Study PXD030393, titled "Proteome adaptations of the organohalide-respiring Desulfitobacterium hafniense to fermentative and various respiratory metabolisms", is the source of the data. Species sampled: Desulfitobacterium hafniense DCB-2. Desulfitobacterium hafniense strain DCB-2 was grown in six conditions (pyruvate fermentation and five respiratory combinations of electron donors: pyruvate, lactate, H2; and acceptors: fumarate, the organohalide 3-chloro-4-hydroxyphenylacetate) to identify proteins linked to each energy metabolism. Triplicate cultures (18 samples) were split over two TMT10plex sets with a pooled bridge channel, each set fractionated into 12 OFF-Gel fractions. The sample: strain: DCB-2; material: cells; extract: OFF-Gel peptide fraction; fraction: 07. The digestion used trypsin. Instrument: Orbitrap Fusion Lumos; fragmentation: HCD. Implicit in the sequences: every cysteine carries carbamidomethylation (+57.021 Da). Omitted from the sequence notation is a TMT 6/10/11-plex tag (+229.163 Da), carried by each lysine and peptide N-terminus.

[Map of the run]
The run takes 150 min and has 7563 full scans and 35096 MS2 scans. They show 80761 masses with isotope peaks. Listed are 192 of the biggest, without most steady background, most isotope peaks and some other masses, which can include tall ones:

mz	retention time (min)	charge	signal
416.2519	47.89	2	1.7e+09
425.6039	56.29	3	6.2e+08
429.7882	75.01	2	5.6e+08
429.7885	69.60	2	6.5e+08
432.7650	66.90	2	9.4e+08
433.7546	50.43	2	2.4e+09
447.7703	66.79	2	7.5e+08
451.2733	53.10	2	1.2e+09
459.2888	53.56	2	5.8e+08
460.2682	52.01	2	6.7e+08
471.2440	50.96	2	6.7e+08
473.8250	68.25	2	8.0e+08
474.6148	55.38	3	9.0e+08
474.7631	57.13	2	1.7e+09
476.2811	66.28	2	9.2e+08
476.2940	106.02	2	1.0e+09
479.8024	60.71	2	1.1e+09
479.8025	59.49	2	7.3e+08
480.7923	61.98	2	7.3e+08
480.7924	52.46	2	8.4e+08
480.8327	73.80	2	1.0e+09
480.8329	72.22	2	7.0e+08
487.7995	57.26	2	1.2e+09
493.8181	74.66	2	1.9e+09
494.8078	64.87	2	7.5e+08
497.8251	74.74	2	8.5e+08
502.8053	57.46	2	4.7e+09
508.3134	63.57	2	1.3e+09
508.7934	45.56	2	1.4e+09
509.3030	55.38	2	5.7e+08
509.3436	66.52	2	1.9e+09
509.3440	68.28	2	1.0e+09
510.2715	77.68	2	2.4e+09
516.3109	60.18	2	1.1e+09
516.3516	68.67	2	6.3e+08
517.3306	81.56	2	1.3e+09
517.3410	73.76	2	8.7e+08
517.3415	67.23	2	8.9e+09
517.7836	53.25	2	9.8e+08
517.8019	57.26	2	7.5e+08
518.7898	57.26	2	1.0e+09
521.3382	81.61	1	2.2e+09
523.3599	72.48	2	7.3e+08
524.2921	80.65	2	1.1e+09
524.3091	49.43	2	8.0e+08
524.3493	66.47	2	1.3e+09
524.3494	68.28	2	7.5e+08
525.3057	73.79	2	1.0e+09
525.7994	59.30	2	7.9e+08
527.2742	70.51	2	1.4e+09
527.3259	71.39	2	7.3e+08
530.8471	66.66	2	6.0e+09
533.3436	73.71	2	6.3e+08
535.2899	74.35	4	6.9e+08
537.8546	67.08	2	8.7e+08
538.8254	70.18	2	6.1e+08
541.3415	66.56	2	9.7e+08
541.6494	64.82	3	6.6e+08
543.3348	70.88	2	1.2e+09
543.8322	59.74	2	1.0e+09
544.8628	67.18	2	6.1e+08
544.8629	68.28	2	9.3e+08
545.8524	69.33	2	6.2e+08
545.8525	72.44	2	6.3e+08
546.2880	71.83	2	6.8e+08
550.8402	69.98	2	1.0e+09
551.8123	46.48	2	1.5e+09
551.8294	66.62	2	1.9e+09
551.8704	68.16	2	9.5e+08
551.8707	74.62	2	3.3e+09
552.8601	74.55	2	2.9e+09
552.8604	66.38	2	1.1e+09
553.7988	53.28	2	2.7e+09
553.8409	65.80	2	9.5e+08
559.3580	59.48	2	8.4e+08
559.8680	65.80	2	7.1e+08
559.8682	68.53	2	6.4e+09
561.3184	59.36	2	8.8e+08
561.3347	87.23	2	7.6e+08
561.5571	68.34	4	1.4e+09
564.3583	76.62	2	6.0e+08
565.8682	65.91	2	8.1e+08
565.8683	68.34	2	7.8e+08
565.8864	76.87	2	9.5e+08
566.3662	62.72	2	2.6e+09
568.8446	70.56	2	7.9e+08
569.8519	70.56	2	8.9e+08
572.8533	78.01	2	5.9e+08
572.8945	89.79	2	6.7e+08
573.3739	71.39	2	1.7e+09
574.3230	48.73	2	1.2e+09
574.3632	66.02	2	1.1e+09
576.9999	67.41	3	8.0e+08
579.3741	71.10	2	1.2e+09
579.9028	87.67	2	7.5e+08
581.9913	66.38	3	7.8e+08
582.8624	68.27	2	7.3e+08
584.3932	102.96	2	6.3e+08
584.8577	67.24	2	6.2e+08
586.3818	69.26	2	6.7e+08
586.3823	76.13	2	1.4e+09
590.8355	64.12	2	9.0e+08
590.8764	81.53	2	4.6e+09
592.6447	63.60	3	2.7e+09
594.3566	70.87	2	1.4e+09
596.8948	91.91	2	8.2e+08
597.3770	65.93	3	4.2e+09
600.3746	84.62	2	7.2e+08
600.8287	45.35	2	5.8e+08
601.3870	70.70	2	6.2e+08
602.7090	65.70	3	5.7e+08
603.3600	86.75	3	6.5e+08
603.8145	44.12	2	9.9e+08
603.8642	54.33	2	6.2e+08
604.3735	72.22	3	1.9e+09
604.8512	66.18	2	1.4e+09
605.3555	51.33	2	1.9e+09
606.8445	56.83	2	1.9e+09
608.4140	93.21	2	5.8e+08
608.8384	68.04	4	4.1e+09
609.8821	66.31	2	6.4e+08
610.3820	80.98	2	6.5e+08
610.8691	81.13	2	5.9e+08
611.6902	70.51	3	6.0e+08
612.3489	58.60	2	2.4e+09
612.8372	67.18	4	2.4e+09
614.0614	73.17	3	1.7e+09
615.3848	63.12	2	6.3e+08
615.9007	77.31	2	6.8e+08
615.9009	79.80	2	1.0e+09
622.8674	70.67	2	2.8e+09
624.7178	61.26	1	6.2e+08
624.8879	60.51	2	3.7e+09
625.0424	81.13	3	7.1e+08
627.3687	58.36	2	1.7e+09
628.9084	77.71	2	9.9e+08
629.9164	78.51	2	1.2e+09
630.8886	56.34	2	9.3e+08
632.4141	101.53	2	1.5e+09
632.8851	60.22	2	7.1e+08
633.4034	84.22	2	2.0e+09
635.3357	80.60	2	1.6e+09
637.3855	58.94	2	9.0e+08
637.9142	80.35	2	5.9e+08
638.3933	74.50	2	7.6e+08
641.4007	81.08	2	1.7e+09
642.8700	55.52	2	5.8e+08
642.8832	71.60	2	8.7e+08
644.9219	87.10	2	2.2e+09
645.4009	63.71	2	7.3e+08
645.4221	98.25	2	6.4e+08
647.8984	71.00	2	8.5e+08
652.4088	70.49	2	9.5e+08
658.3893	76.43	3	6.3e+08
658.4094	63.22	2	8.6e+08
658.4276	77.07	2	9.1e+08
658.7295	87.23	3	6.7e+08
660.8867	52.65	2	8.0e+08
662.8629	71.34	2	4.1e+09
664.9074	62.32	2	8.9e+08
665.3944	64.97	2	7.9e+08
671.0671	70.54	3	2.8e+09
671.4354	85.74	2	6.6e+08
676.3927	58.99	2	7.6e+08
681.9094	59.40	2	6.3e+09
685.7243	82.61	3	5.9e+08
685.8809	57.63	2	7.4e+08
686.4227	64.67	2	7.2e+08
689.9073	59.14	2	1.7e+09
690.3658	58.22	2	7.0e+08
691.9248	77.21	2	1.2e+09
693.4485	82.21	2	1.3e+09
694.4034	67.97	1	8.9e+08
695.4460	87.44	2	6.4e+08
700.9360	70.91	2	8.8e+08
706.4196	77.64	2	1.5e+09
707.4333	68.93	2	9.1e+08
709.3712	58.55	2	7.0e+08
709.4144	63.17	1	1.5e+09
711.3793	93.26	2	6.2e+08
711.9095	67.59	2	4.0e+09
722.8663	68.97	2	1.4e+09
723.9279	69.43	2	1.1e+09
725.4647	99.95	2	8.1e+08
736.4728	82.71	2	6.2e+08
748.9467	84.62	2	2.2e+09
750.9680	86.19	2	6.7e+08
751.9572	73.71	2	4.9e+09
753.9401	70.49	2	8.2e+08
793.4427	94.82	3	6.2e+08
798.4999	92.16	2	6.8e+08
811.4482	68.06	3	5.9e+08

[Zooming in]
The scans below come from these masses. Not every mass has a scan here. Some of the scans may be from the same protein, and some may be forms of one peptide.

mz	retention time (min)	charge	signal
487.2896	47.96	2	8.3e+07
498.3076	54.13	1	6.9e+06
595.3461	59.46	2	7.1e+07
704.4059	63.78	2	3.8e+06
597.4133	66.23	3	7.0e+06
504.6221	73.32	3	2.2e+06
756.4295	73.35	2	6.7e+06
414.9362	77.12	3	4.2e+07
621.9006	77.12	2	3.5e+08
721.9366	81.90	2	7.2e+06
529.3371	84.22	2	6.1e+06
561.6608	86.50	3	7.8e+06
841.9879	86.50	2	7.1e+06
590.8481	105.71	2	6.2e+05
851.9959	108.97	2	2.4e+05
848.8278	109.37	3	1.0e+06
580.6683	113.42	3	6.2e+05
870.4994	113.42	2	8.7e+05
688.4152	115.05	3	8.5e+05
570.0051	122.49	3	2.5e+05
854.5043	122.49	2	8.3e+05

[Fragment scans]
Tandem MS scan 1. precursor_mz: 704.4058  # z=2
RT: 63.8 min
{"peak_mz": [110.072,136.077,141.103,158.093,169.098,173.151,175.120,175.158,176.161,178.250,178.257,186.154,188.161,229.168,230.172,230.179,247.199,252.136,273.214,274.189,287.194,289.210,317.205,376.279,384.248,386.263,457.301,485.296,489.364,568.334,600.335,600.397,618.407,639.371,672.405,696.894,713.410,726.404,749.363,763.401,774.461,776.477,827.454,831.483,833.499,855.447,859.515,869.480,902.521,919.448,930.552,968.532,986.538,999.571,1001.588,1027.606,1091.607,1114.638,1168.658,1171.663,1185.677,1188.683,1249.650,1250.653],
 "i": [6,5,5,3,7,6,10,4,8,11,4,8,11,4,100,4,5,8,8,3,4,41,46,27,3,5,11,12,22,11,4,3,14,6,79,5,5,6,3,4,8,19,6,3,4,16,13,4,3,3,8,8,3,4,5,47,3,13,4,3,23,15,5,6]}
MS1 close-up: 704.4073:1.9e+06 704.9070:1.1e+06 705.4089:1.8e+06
Candidate peptides:
* SPAM(ox)ASELK | very strong
Source protein: histidine kinase (Dhaf_1231, B8G173)
Peak identities:
230.17 tag ion
289.21 a1
317.21 b1
376.28 y1
386.26 a2
457.30 a3
485.30 b3
489.36 y2
568.33 b4-64
600.40 y3-18
618.41 y3
639.37 b5-64
672.41 precursor-64^2+
726.40 b6-64
776.48 y5
855.45 b7-64
859.52 y6-64
919.45 b7
930.55 y7-64
968.53 b8-64
1027.61 y8-64
1091.61 y8

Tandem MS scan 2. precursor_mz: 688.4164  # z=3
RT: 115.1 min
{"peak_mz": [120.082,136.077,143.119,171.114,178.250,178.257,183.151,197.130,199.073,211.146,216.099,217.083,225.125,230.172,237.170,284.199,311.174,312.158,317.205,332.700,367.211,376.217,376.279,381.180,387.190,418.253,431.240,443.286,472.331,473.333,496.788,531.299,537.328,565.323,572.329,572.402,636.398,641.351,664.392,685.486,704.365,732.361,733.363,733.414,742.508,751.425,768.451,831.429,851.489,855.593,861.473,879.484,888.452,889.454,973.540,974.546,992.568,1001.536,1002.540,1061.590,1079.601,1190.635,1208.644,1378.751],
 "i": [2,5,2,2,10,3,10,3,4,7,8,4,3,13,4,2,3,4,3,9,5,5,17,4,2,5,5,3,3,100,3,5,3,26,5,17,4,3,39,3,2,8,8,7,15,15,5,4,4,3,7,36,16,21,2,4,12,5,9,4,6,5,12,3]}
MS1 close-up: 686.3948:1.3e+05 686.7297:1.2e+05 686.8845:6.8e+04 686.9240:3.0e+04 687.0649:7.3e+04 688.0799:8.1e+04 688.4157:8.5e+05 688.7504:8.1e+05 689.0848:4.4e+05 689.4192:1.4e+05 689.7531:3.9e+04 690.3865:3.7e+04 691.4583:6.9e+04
Candidate peptides:
* STFVSQLSEIGIVPK | very strong
Source protein: Extracellular solute-binding protein family 5 (Dhaf_0035, B8FXZ9)
Peak identities:
120.08 imm. F
143.12 internal-IG-28
171.11 internal-IG
197.13 internal-VP
199.07 internal-SE-18
216.10 internal-SQ
217.08 internal-SE
230.17 tag ion
237.17 y2^2+
284.20 internal-IGI
317.21 b1
376.28 y1
387.19 internal-SEIG
418.25 b2
473.33 y2
537.33 a3
565.32 b3
572.40 y3
636.40 a4
664.39 b4
685.49 y4
733.41 b5-18
742.51 y5
751.43 b5
851.49 a6
855.59 y6
861.47 b6-18
879.48 b6
992.57 b7
1061.59 b8-18
1079.60 b8
1190.64 b9-18
1208.64 b9
1378.75 b11

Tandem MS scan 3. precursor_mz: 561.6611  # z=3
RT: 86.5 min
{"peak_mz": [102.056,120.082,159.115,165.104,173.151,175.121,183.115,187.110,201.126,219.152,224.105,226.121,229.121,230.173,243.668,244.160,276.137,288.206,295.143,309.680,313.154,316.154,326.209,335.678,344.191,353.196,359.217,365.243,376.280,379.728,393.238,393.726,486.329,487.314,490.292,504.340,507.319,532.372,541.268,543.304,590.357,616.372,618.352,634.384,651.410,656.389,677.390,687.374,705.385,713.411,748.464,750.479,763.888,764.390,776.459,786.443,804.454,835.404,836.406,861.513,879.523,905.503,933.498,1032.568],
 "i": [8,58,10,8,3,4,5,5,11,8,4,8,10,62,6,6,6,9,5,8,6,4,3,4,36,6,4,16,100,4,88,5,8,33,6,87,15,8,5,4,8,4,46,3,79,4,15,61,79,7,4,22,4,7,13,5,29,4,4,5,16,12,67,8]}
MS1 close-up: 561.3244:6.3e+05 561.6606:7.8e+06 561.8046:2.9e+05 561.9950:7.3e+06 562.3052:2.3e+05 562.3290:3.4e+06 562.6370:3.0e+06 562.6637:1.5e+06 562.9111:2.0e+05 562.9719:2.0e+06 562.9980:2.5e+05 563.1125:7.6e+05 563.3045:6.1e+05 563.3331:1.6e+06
Candidate peptides:
* YPQSVEVFQK | very strong
Source protein: DUF1858 domain-containing protein (Dhaf_1071, B8FZQ7)
Peak identities:
102.06 imm. E
120.08 imm. F
159.12 internal-SV-28
187.11 internal-SV
201.13 internal-VE-28
226.12 internal-PQ
229.12 internal-VE
230.17 tag ion
244.16 y2-17^2+
276.14 internal-FQ
295.14 internal-PQS-18
313.15 internal-PQS
316.15 internal-SVE
326.21 y3^2+
365.24 a1
376.28 y1
393.24 b1
486.33 y2-18
487.31 y2-17
490.29 b2
504.34 y2
541.27 internal-PQSVE
590.36 a3
618.35 b3
634.38 y3-17
651.41 y3
677.39 a4
687.37 b4-18
705.39 b4
750.48 y4
776.46 a5
786.44 b5-18
804.45 b5
861.51 y5-18
879.52 y5
905.50 a6
933.50 b6
1032.57 b7

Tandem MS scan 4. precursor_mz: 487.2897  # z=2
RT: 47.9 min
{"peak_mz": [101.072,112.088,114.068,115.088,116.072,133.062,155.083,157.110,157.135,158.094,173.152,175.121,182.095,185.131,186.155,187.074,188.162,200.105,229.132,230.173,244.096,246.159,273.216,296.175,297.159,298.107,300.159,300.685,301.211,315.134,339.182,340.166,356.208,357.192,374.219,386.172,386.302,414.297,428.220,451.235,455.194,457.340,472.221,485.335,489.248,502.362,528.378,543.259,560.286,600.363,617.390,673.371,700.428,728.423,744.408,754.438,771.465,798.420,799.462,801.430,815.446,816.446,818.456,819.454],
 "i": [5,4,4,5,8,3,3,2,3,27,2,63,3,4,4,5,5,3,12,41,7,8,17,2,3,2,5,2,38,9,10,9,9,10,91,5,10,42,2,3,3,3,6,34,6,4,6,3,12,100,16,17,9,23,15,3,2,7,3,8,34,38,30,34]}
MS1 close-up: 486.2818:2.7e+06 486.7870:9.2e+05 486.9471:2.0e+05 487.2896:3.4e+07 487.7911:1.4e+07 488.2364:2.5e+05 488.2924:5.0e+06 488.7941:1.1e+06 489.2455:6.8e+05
Candidate peptides:
* AIADQAR | very strong
Source protein: RNA polymerase sigma factor SigA (sigA, B8FTY1)
Peak identities:
101.07 imm. Q
112.09 imm. R-17
157.11 y1-18
157.14 internal-IA-28
158.09 y1-17
175.12 y1
185.13 internal-IA
187.07 internal-AD
200.11 internal-QA
229.13 y2-17
230.17 tag ion
244.10 internal-DQ
246.16 y2
273.22 a1
300.16 internal-IAD
301.21 b1
315.13 internal-ADQ
356.21 y3-18
357.19 y3-17
374.22 y3
386.17 internal-ADQA
386.30 a2
414.30 b2
428.22 internal-IADQ
457.34 a3
472.22 y4-17
485.34 b3
489.25 y4
543.26 y5-17
560.29 y5
600.36 b4
673.37 y6
700.43 a5
728.42 b5
771.47 a6
799.46 b6

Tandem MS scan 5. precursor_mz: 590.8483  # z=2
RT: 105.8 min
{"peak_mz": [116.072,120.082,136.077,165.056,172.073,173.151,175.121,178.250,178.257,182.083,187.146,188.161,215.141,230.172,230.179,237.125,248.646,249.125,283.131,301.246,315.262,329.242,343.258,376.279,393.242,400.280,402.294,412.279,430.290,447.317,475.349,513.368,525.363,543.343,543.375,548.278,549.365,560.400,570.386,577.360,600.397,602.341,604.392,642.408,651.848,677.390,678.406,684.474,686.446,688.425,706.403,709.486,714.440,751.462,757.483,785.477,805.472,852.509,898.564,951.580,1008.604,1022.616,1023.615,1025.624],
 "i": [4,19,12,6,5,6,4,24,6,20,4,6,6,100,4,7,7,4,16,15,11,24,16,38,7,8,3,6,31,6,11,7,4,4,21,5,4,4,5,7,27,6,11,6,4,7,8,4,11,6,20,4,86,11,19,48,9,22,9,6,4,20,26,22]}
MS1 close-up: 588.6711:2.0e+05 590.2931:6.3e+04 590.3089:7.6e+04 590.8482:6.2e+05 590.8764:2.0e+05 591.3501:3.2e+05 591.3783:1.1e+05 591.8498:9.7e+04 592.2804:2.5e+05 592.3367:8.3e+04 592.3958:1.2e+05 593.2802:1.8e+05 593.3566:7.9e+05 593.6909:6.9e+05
Candidate peptides:
* ISLGNALTY | very strong
Source protein: Precorrin-6y C5,15-methyltransferase (Decarboxylating), CbiE subunit (Dhaf_1296, B8G234)
Peak identities:
136.08 imm. Y
182.08 y1
230.17 tag ion
283.13 y2
315.26 a1
343.26 b1
402.29 a2
412.28 b2-18
430.29 b2
525.36 b3-18
543.38 b3
600.40 b4
686.45 a5
714.44 b5
757.48 a6
785.48 b6
898.56 b7

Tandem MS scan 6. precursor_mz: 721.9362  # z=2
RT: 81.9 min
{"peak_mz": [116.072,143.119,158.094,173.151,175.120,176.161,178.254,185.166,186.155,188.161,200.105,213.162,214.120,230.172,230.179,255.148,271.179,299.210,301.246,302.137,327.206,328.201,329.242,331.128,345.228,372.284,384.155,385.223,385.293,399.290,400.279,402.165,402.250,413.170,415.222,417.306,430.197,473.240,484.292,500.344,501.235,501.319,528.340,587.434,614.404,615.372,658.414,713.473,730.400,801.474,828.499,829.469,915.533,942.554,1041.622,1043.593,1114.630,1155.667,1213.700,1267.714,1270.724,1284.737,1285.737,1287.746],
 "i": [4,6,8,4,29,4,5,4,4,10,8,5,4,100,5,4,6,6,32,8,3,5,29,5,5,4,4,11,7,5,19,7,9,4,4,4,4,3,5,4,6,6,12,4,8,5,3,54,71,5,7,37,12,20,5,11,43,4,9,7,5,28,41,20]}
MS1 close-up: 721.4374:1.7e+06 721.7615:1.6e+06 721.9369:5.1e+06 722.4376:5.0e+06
Candidate peptides:
* VAQSDVLVGGIR | very strong
Source protein: Precorrin-6y C5,15-methyltransferase (Decarboxylating), CbiE subunit (Dhaf_1296, B8G234)
Peak identities:
158.09 y1-17
175.12 y1
185.17 internal-VL-28
200.11 internal-AQ
213.16 internal-VL
214.12 internal-VGG
230.17 tag ion
271.18 y2-17
301.25 a1
302.14 internal-SDV
327.21 internal-LVGG
328.20 y3-17
329.24 b1
331.13 internal-QSD
345.23 y3
372.28 a2
385.22 y4-17
400.28 b2
402.17 internal-AQSD
402.25 y4
415.22 internal-SDVL
430.20 internal-QSDV
484.29 y5-17
500.34 a3
501.32 y5
528.34 b3
614.40 y6
615.37 b4
713.47 y7
730.40 b5
801.47 a6
828.50 y8
829.47 b6
915.53 y9
942.55 b7
1041.62 b8
1043.59 y10
1114.63 y11
1155.67 b10

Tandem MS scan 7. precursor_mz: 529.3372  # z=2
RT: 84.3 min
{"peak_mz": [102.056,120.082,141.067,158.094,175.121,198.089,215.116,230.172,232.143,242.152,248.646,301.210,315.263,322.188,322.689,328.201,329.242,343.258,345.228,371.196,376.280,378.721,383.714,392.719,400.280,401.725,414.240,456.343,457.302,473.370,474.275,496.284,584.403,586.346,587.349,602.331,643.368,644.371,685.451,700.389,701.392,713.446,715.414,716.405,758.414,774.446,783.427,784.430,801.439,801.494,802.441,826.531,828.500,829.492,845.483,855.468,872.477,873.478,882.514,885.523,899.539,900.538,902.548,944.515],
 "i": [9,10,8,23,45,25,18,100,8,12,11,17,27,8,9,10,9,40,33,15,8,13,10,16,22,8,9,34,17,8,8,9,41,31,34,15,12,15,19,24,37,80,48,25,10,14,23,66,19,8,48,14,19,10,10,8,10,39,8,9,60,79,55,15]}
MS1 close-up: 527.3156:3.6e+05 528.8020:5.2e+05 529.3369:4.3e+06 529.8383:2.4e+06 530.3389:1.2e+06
Candidate peptides:
* LLQELGR | weak
* ILQELGR | very weak
The I/L forms fit the peaks equally well.
Source protein: RNA polymerase sigma factor SigA (sigA, B8FTY1)
Peak identities (best match):
102.06 imm. E
158.09 y1-17
175.12 y1
215.12 y2-17
230.17 tag ion
232.14 y2
315.26 a1
328.20 y3-17
343.26 b1
345.23 y3
371.20 internal-LQE
456.34 b2
474.28 y4
584.40 b3
602.33 y5
685.45 a4
713.45 b4
715.41 y6
826.53 b5

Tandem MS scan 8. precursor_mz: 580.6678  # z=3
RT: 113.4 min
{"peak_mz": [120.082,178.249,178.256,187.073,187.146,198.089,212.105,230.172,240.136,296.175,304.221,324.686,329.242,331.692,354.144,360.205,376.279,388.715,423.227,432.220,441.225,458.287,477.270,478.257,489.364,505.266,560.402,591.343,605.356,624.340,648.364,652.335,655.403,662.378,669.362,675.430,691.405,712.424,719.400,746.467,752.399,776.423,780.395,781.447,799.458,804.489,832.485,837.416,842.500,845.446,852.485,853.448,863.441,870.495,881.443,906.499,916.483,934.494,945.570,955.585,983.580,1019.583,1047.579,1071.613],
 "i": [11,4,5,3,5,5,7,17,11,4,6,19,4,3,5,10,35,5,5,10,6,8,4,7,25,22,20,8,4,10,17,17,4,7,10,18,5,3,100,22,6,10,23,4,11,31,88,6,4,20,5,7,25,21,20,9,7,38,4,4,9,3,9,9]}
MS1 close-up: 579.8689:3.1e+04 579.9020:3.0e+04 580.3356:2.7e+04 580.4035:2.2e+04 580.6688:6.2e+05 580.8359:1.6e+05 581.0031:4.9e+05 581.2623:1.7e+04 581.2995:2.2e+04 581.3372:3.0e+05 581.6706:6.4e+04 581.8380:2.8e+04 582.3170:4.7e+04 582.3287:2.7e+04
Candidate peptides:
* GW(diox)FQTIADALK | strong
Source protein: NADH-quinone oxidoreductase subunit H (nuoH, Q24UB9)
Peak identities:
120.08 imm. F
230.17 tag ion
376.28 y1
477.27 a2
489.36 y2
505.27 b2
560.40 y3
624.34 a3
652.34 b3
675.43 y4
746.47 y5
752.40 a4
780.40 b4
853.45 a5
870.50 precursor^2+
881.44 b5

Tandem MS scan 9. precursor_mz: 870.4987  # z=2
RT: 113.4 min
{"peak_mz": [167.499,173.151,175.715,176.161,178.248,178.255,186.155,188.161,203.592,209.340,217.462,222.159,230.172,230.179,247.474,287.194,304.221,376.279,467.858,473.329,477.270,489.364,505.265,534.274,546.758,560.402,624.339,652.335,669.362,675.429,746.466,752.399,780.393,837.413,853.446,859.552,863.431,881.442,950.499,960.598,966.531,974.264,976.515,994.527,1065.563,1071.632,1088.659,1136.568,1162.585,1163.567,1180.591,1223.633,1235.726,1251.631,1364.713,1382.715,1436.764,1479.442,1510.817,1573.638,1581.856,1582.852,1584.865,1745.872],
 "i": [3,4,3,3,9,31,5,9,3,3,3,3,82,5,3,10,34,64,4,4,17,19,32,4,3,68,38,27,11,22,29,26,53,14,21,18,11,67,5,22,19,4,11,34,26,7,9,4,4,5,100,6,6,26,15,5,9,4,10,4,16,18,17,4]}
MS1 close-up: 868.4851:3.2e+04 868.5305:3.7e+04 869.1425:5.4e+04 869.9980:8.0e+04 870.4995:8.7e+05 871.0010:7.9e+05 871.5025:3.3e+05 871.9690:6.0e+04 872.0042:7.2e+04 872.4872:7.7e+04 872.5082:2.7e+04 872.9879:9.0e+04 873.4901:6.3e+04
Same neutral mass as scan 8, in a different charge state and at about the same time. Recurring here: scan 8's b3, b4, b5, y1, y2, y3, y4 and y5.
Candidate peptides:
* GW(diox)FQTIADALK | strong
Source protein: NADH-quinone oxidoreductase subunit H (nuoH, Q24UB9)
Peak identities:
230.17 tag ion
287.19 b1
376.28 y1
477.27 a2
489.36 y2
505.27 b2
560.40 y3
624.34 a3
652.34 b3
675.43 y4
746.47 y5
752.40 a4
780.39 b4
853.45 a5
859.55 y6
863.43 b5-18
881.44 b5
960.60 y7
966.53 a6
976.52 b6-18
994.53 b6
1065.56 b7
1071.63 y8-17
1088.66 y8
1162.59 b8-18
1163.57 b8-17
1180.59 b8
1223.63 a9
1235.73 y9
1251.63 b9
1364.71 b10
1436.76 y10-17

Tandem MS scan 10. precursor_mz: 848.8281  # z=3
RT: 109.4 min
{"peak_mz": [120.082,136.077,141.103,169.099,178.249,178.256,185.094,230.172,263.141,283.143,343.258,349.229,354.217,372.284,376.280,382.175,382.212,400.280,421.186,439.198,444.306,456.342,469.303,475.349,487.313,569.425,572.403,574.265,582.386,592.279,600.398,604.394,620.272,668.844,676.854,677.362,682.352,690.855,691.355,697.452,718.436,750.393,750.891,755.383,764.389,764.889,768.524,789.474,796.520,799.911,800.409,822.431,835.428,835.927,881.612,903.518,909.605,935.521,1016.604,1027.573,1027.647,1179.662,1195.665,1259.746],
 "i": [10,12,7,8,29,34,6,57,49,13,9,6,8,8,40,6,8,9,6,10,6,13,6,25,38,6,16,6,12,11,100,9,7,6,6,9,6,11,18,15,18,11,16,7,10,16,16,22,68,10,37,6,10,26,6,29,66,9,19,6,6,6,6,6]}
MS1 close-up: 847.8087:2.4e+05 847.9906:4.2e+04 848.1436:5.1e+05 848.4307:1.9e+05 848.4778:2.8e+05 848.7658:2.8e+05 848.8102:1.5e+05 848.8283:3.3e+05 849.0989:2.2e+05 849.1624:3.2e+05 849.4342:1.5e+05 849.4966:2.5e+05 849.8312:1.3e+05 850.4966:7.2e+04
Candidate peptides:
* GISLPVLPSGGTGYINANEVK | very strong
Source protein: Extracellular solute-binding protein family 5 (Dhaf_0035, B8FXZ9)
Peak identities:
136.08 imm. Y
185.09 internal-PS
230.17 tag ion
372.28 a2
376.28 y1
400.28 b2
469.30 b3-18
475.35 y2
487.31 b3
572.40 a4
582.39 b4-18
600.40 b4
604.39 y3
697.45 b5
718.44 y4
768.52 a6
789.47 y5
796.52 b6
881.61 a7
903.52 y6
909.61 b7
1016.60 y7
1179.66 y8

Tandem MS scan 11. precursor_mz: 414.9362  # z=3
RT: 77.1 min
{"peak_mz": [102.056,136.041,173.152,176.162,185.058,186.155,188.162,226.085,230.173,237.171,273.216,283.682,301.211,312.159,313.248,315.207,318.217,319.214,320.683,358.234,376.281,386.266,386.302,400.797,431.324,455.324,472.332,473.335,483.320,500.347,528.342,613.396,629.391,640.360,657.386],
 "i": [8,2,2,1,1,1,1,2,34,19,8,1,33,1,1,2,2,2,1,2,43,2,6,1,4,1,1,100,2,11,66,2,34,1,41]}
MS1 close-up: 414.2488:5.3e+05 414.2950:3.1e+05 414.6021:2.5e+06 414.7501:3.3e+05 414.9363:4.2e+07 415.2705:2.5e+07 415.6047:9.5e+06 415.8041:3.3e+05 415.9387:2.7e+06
Candidate peptides:
* ALNELPK | very strong
Source protein: NADH-quinone oxidoreductase subunit H (nuoH, Q24UB9)
Peak identities:
102.06 imm. E
230.17 tag ion
237.17 y2^2+
273.22 a1
301.21 b1
358.23 y4^2+
376.28 y1
386.30 a2
455.32 y2-18
473.34 y2
500.35 a3
528.34 b3
629.39 a4
640.36 b4-17
657.39 b4

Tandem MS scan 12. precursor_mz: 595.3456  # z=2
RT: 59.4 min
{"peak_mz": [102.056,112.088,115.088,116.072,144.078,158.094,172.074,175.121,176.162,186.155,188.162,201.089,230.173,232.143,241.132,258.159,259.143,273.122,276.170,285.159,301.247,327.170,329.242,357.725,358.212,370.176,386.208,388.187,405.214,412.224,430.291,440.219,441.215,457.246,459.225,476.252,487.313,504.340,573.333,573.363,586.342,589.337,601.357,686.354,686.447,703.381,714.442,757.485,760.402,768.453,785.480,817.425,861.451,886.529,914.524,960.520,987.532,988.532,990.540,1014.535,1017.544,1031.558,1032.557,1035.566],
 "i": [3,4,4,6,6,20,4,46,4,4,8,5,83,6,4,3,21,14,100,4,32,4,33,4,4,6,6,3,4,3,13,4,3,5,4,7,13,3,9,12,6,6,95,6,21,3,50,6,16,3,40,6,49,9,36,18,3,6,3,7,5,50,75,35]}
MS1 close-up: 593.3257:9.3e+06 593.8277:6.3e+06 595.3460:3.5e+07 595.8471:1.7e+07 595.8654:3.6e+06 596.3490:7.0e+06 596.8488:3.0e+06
Candidate peptides:
* VTGNLAETR | very strong
Source protein: Precorrin-6y C5,15-methyltransferase (Decarboxylating), CbiE subunit (Dhaf_1296, B8G234)
Peak identities:
102.06 imm. E
112.09 imm. R-17
144.08 internal-GN-28
158.09 y1-17
172.07 internal-GN
175.12 y1
201.09 internal-AE
230.17 tag ion
258.16 y2-18
259.14 y2-17
273.12 internal-TGN
276.17 y2
285.16 internal-GNL
301.25 a1
329.24 b1
386.21 internal-TGNL
388.19 y3-17
405.21 y3
430.29 b2
459.23 y4-17
476.25 y4
487.31 b3
573.36 a4
586.34 precursor-18^2+
589.34 y5
601.36 b4
686.35 y6-17
686.45 a5
703.38 y6
714.44 b5
757.49 a6
760.40 y7
768.45 b6-17
785.48 b6
861.45 y8
886.53 a7
914.52 b7

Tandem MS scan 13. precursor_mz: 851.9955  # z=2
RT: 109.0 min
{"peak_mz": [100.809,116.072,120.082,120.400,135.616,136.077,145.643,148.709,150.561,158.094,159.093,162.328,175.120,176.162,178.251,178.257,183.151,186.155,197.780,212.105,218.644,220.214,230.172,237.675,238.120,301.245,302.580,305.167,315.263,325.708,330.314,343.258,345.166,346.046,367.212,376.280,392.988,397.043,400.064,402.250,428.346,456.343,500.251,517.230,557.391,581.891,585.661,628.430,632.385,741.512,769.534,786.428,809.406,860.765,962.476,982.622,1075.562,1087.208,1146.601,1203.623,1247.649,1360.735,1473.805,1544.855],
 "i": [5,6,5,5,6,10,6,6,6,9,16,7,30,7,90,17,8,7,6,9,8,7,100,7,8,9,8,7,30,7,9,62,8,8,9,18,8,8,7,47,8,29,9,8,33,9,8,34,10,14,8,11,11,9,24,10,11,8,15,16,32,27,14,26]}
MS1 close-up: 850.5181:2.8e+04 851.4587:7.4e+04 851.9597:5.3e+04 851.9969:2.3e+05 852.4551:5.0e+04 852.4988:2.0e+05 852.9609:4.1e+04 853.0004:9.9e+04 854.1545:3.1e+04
Candidate peptides:
* LITALGTTWDQVR | very strong
Source protein: 2-hydroxyglutaryl-CoA dehydratase D-component (Dhaf_4399, B8FVK2)
Peak identities:
158.09 y1-17
159.09 imm. W
175.12 y1
230.17 tag ion
315.26 a1
343.26 b1
402.25 y3
428.35 a2
456.34 b2
500.25 y4-17
557.39 b3
628.43 b4
741.51 b5
962.48 y8
982.62 b8-18
1075.56 y9
1146.60 y10
1247.65 y11
1360.74 y12

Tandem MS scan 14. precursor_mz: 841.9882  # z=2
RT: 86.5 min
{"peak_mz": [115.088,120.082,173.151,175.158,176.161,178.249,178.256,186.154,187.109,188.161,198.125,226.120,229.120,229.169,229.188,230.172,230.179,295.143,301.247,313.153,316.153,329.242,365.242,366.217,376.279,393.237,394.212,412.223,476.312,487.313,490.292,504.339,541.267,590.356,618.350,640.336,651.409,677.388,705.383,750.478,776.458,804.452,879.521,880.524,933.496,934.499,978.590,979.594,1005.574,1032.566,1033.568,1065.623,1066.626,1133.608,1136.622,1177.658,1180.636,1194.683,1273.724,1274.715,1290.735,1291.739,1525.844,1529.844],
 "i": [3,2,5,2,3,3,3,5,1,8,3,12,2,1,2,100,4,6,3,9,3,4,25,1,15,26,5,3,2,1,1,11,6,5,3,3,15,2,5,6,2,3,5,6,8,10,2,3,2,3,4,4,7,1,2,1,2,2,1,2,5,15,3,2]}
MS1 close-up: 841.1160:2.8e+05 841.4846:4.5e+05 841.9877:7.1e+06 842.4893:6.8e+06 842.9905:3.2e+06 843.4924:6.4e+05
The same neutral mass as scan 3, in a different charge state and at about the same time. Shared peaks include scan 3's b5, b6, b7, y1, y2, y3, y4 and y5.
Candidate peptides:
* YPQSVEVFQK | very strong
Source protein: DUF1858 domain-containing protein (Dhaf_1071, B8FZQ7)
Peak identities:
120.08 imm. F
230.17 tag ion
295.14 internal-PQS-18
313.15 internal-PQS
316.15 internal-SVE
365.24 a1
376.28 y1
393.24 b1
412.22 internal-PQSV
487.31 y2-17
490.29 b2
504.34 y2
541.27 internal-PQSVE
590.36 a3
618.35 b3
640.34 internal-PQSVEV
651.41 y3
677.39 a4
705.38 b4
750.48 y4
776.46 a5
804.45 b5
879.52 y5
933.50 b6
978.59 y6
1032.57 b7
1065.62 y7
1290.74 y9

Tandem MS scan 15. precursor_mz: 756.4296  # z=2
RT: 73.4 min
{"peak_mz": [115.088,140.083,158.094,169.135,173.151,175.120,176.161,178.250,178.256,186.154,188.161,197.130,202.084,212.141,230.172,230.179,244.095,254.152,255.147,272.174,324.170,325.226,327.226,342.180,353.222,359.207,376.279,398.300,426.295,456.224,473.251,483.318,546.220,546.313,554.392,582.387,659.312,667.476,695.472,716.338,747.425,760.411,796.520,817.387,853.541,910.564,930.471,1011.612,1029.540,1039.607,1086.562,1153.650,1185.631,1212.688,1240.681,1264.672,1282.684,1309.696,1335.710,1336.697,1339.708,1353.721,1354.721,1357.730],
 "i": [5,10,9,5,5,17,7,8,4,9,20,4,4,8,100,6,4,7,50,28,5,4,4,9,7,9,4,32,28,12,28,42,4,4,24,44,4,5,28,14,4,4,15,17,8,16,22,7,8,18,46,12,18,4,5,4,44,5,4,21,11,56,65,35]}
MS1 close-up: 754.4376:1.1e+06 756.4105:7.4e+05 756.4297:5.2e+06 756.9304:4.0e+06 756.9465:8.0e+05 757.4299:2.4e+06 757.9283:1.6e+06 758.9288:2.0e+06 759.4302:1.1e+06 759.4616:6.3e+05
Candidate peptides:
* PVGVLTGGENSPR | very strong
Source protein: Precorrin-6y C5,15-methyltransferase (Decarboxylating), CbiE subunit (Dhaf_1296, B8G234)
Peak identities:
158.09 y1-17
175.12 y1
202.08 internal-NS
230.17 tag ion
244.10 internal-EN
255.15 y2-17
272.17 y2
327.23 b1
342.18 y3-17
359.21 y3
398.30 a2
426.30 b2
456.22 y4-17
473.25 y4
483.32 b3
554.39 a4
582.39 b4
659.31 y6
667.48 a5
695.47 b5
716.34 y7
747.43 precursor-18^2+
796.52 b6
817.39 y8
853.54 b7
910.56 b8
930.47 y9
1011.61 a9
1029.54 y10
1039.61 b9
1086.56 y11
1153.65 b10
1185.63 y12
1212.69 a11
1240.68 b11

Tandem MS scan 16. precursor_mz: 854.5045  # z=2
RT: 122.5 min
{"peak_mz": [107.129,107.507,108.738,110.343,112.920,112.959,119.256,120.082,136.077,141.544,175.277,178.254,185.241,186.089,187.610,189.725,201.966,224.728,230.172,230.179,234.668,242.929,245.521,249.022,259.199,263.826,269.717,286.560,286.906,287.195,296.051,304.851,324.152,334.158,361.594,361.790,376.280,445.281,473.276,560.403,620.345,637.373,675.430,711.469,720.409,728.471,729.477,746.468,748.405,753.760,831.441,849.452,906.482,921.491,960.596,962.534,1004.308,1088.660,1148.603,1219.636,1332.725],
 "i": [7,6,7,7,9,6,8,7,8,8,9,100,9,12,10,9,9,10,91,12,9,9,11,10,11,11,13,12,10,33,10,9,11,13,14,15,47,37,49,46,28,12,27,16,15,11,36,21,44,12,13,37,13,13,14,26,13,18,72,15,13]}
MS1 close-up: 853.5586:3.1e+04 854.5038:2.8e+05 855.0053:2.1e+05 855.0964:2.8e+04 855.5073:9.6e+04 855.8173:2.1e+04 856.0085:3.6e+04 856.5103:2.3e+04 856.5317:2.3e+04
Against scan 8, the neutral mass is about 31.99 Da lighter. The peaks in common include that scan's y1, y3, y4 and y5. Moved by the same mass: scan 8's b2 to 473.28, b3 to 620.35, b4 to 748.41, b5 to 849.45.
Candidate peptides:
* GWFQTIADALK | very strong
Source protein: NADH-quinone oxidoreductase subunit H (nuoH, Q24UB9)
Peak identities:
120.08 imm. F
230.17 tag ion
259.20 a1
287.20 b1
334.16 internal-WF
376.28 y1
445.28 a2
473.28 b2
560.40 y3
620.35 b3
675.43 y4
720.41 a4
746.47 y5
748.41 b4
831.44 b5-18
849.45 b5
960.60 y7
962.53 b6
1088.66 y8
1148.60 b8
1219.64 b9
1332.73 b10

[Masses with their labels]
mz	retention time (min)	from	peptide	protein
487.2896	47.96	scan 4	AIADQAR	sigA
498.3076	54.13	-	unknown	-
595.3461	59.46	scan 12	VTGNLAETR	Precorrin-6y C5,15-methyltransferase (Decarboxylating), CbiE subunit (B8G234)
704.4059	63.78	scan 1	SPAM(ox)ASELK	histidine kinase (B8G173)
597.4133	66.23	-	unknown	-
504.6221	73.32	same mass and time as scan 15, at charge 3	PVGVLTGGENSPR	Precorrin-6y C5,15-methyltransferase (Decarboxylating), CbiE subunit (B8G234)
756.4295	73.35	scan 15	PVGVLTGGENSPR	Precorrin-6y C5,15-methyltransferase (Decarboxylating), CbiE subunit (B8G234)
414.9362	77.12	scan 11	ALNELPK	nuoH
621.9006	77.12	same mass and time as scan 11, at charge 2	ALNELPK	nuoH
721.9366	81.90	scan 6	VAQSDVLVGGIR	Precorrin-6y C5,15-methyltransferase (Decarboxylating), CbiE subunit (B8G234)
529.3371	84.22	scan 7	LLQELGR (I or L uncertain)	sigA
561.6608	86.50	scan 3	YPQSVEVFQK	DUF1858 domain-containing protein (B8FZQ7)
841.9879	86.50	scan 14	YPQSVEVFQK	DUF1858 domain-containing protein (B8FZQ7)
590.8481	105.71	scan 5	ISLGNALTY	Precorrin-6y C5,15-methyltransferase (Decarboxylating), CbiE subunit (B8G234)
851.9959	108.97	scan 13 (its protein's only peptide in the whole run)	LITALGTTWDQVR	2-hydroxyglutaryl-CoA dehydratase D-component (B8FVK2) (rests on one peptide)
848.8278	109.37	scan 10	GISLPVLPSGGTGYINANEVK	Extracellular solute-binding protein family 5 (B8FXZ9)
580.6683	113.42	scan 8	GW(diox)FQTIADALK	nuoH
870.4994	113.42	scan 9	GW(diox)FQTIADALK	nuoH
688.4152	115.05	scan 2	STFVSQLSEIGIVPK	Extracellular solute-binding protein family 5 (B8FXZ9)
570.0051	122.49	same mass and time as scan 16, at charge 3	GWFQTIADALK	nuoH
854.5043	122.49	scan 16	GWFQTIADALK	nuoH

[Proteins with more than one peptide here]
- Scans 2 and 10: 2 peptides of Extracellular solute-binding protein family 5 (Dhaf_0035, B8FXZ9). These scans cover residues 165-179 and 273-293 of its 546 residues.
- Scans 4 and 7: 2 peptides of RNA polymerase sigma factor SigA (sigA, B8FTY1). These scans cover residues 202-208 and 230-236 of its 372 residues.
- Scans 5, 6, 12 and 15: 4 peptides of Precorrin-6y C5,15-methyltransferase (Decarboxylating), CbiE subunit (Dhaf_1296, B8G234). These scans cover residues 71-82, 97-105, 187-199 and 214-222 of its 455 residues.
- Scans 8, 9, 11 and 16: 2 peptides of NADH-quinone oxidoreductase subunit H (nuoH, Q24UB9). These scans cover residues 6-12 and 77-87 of its 351 residues.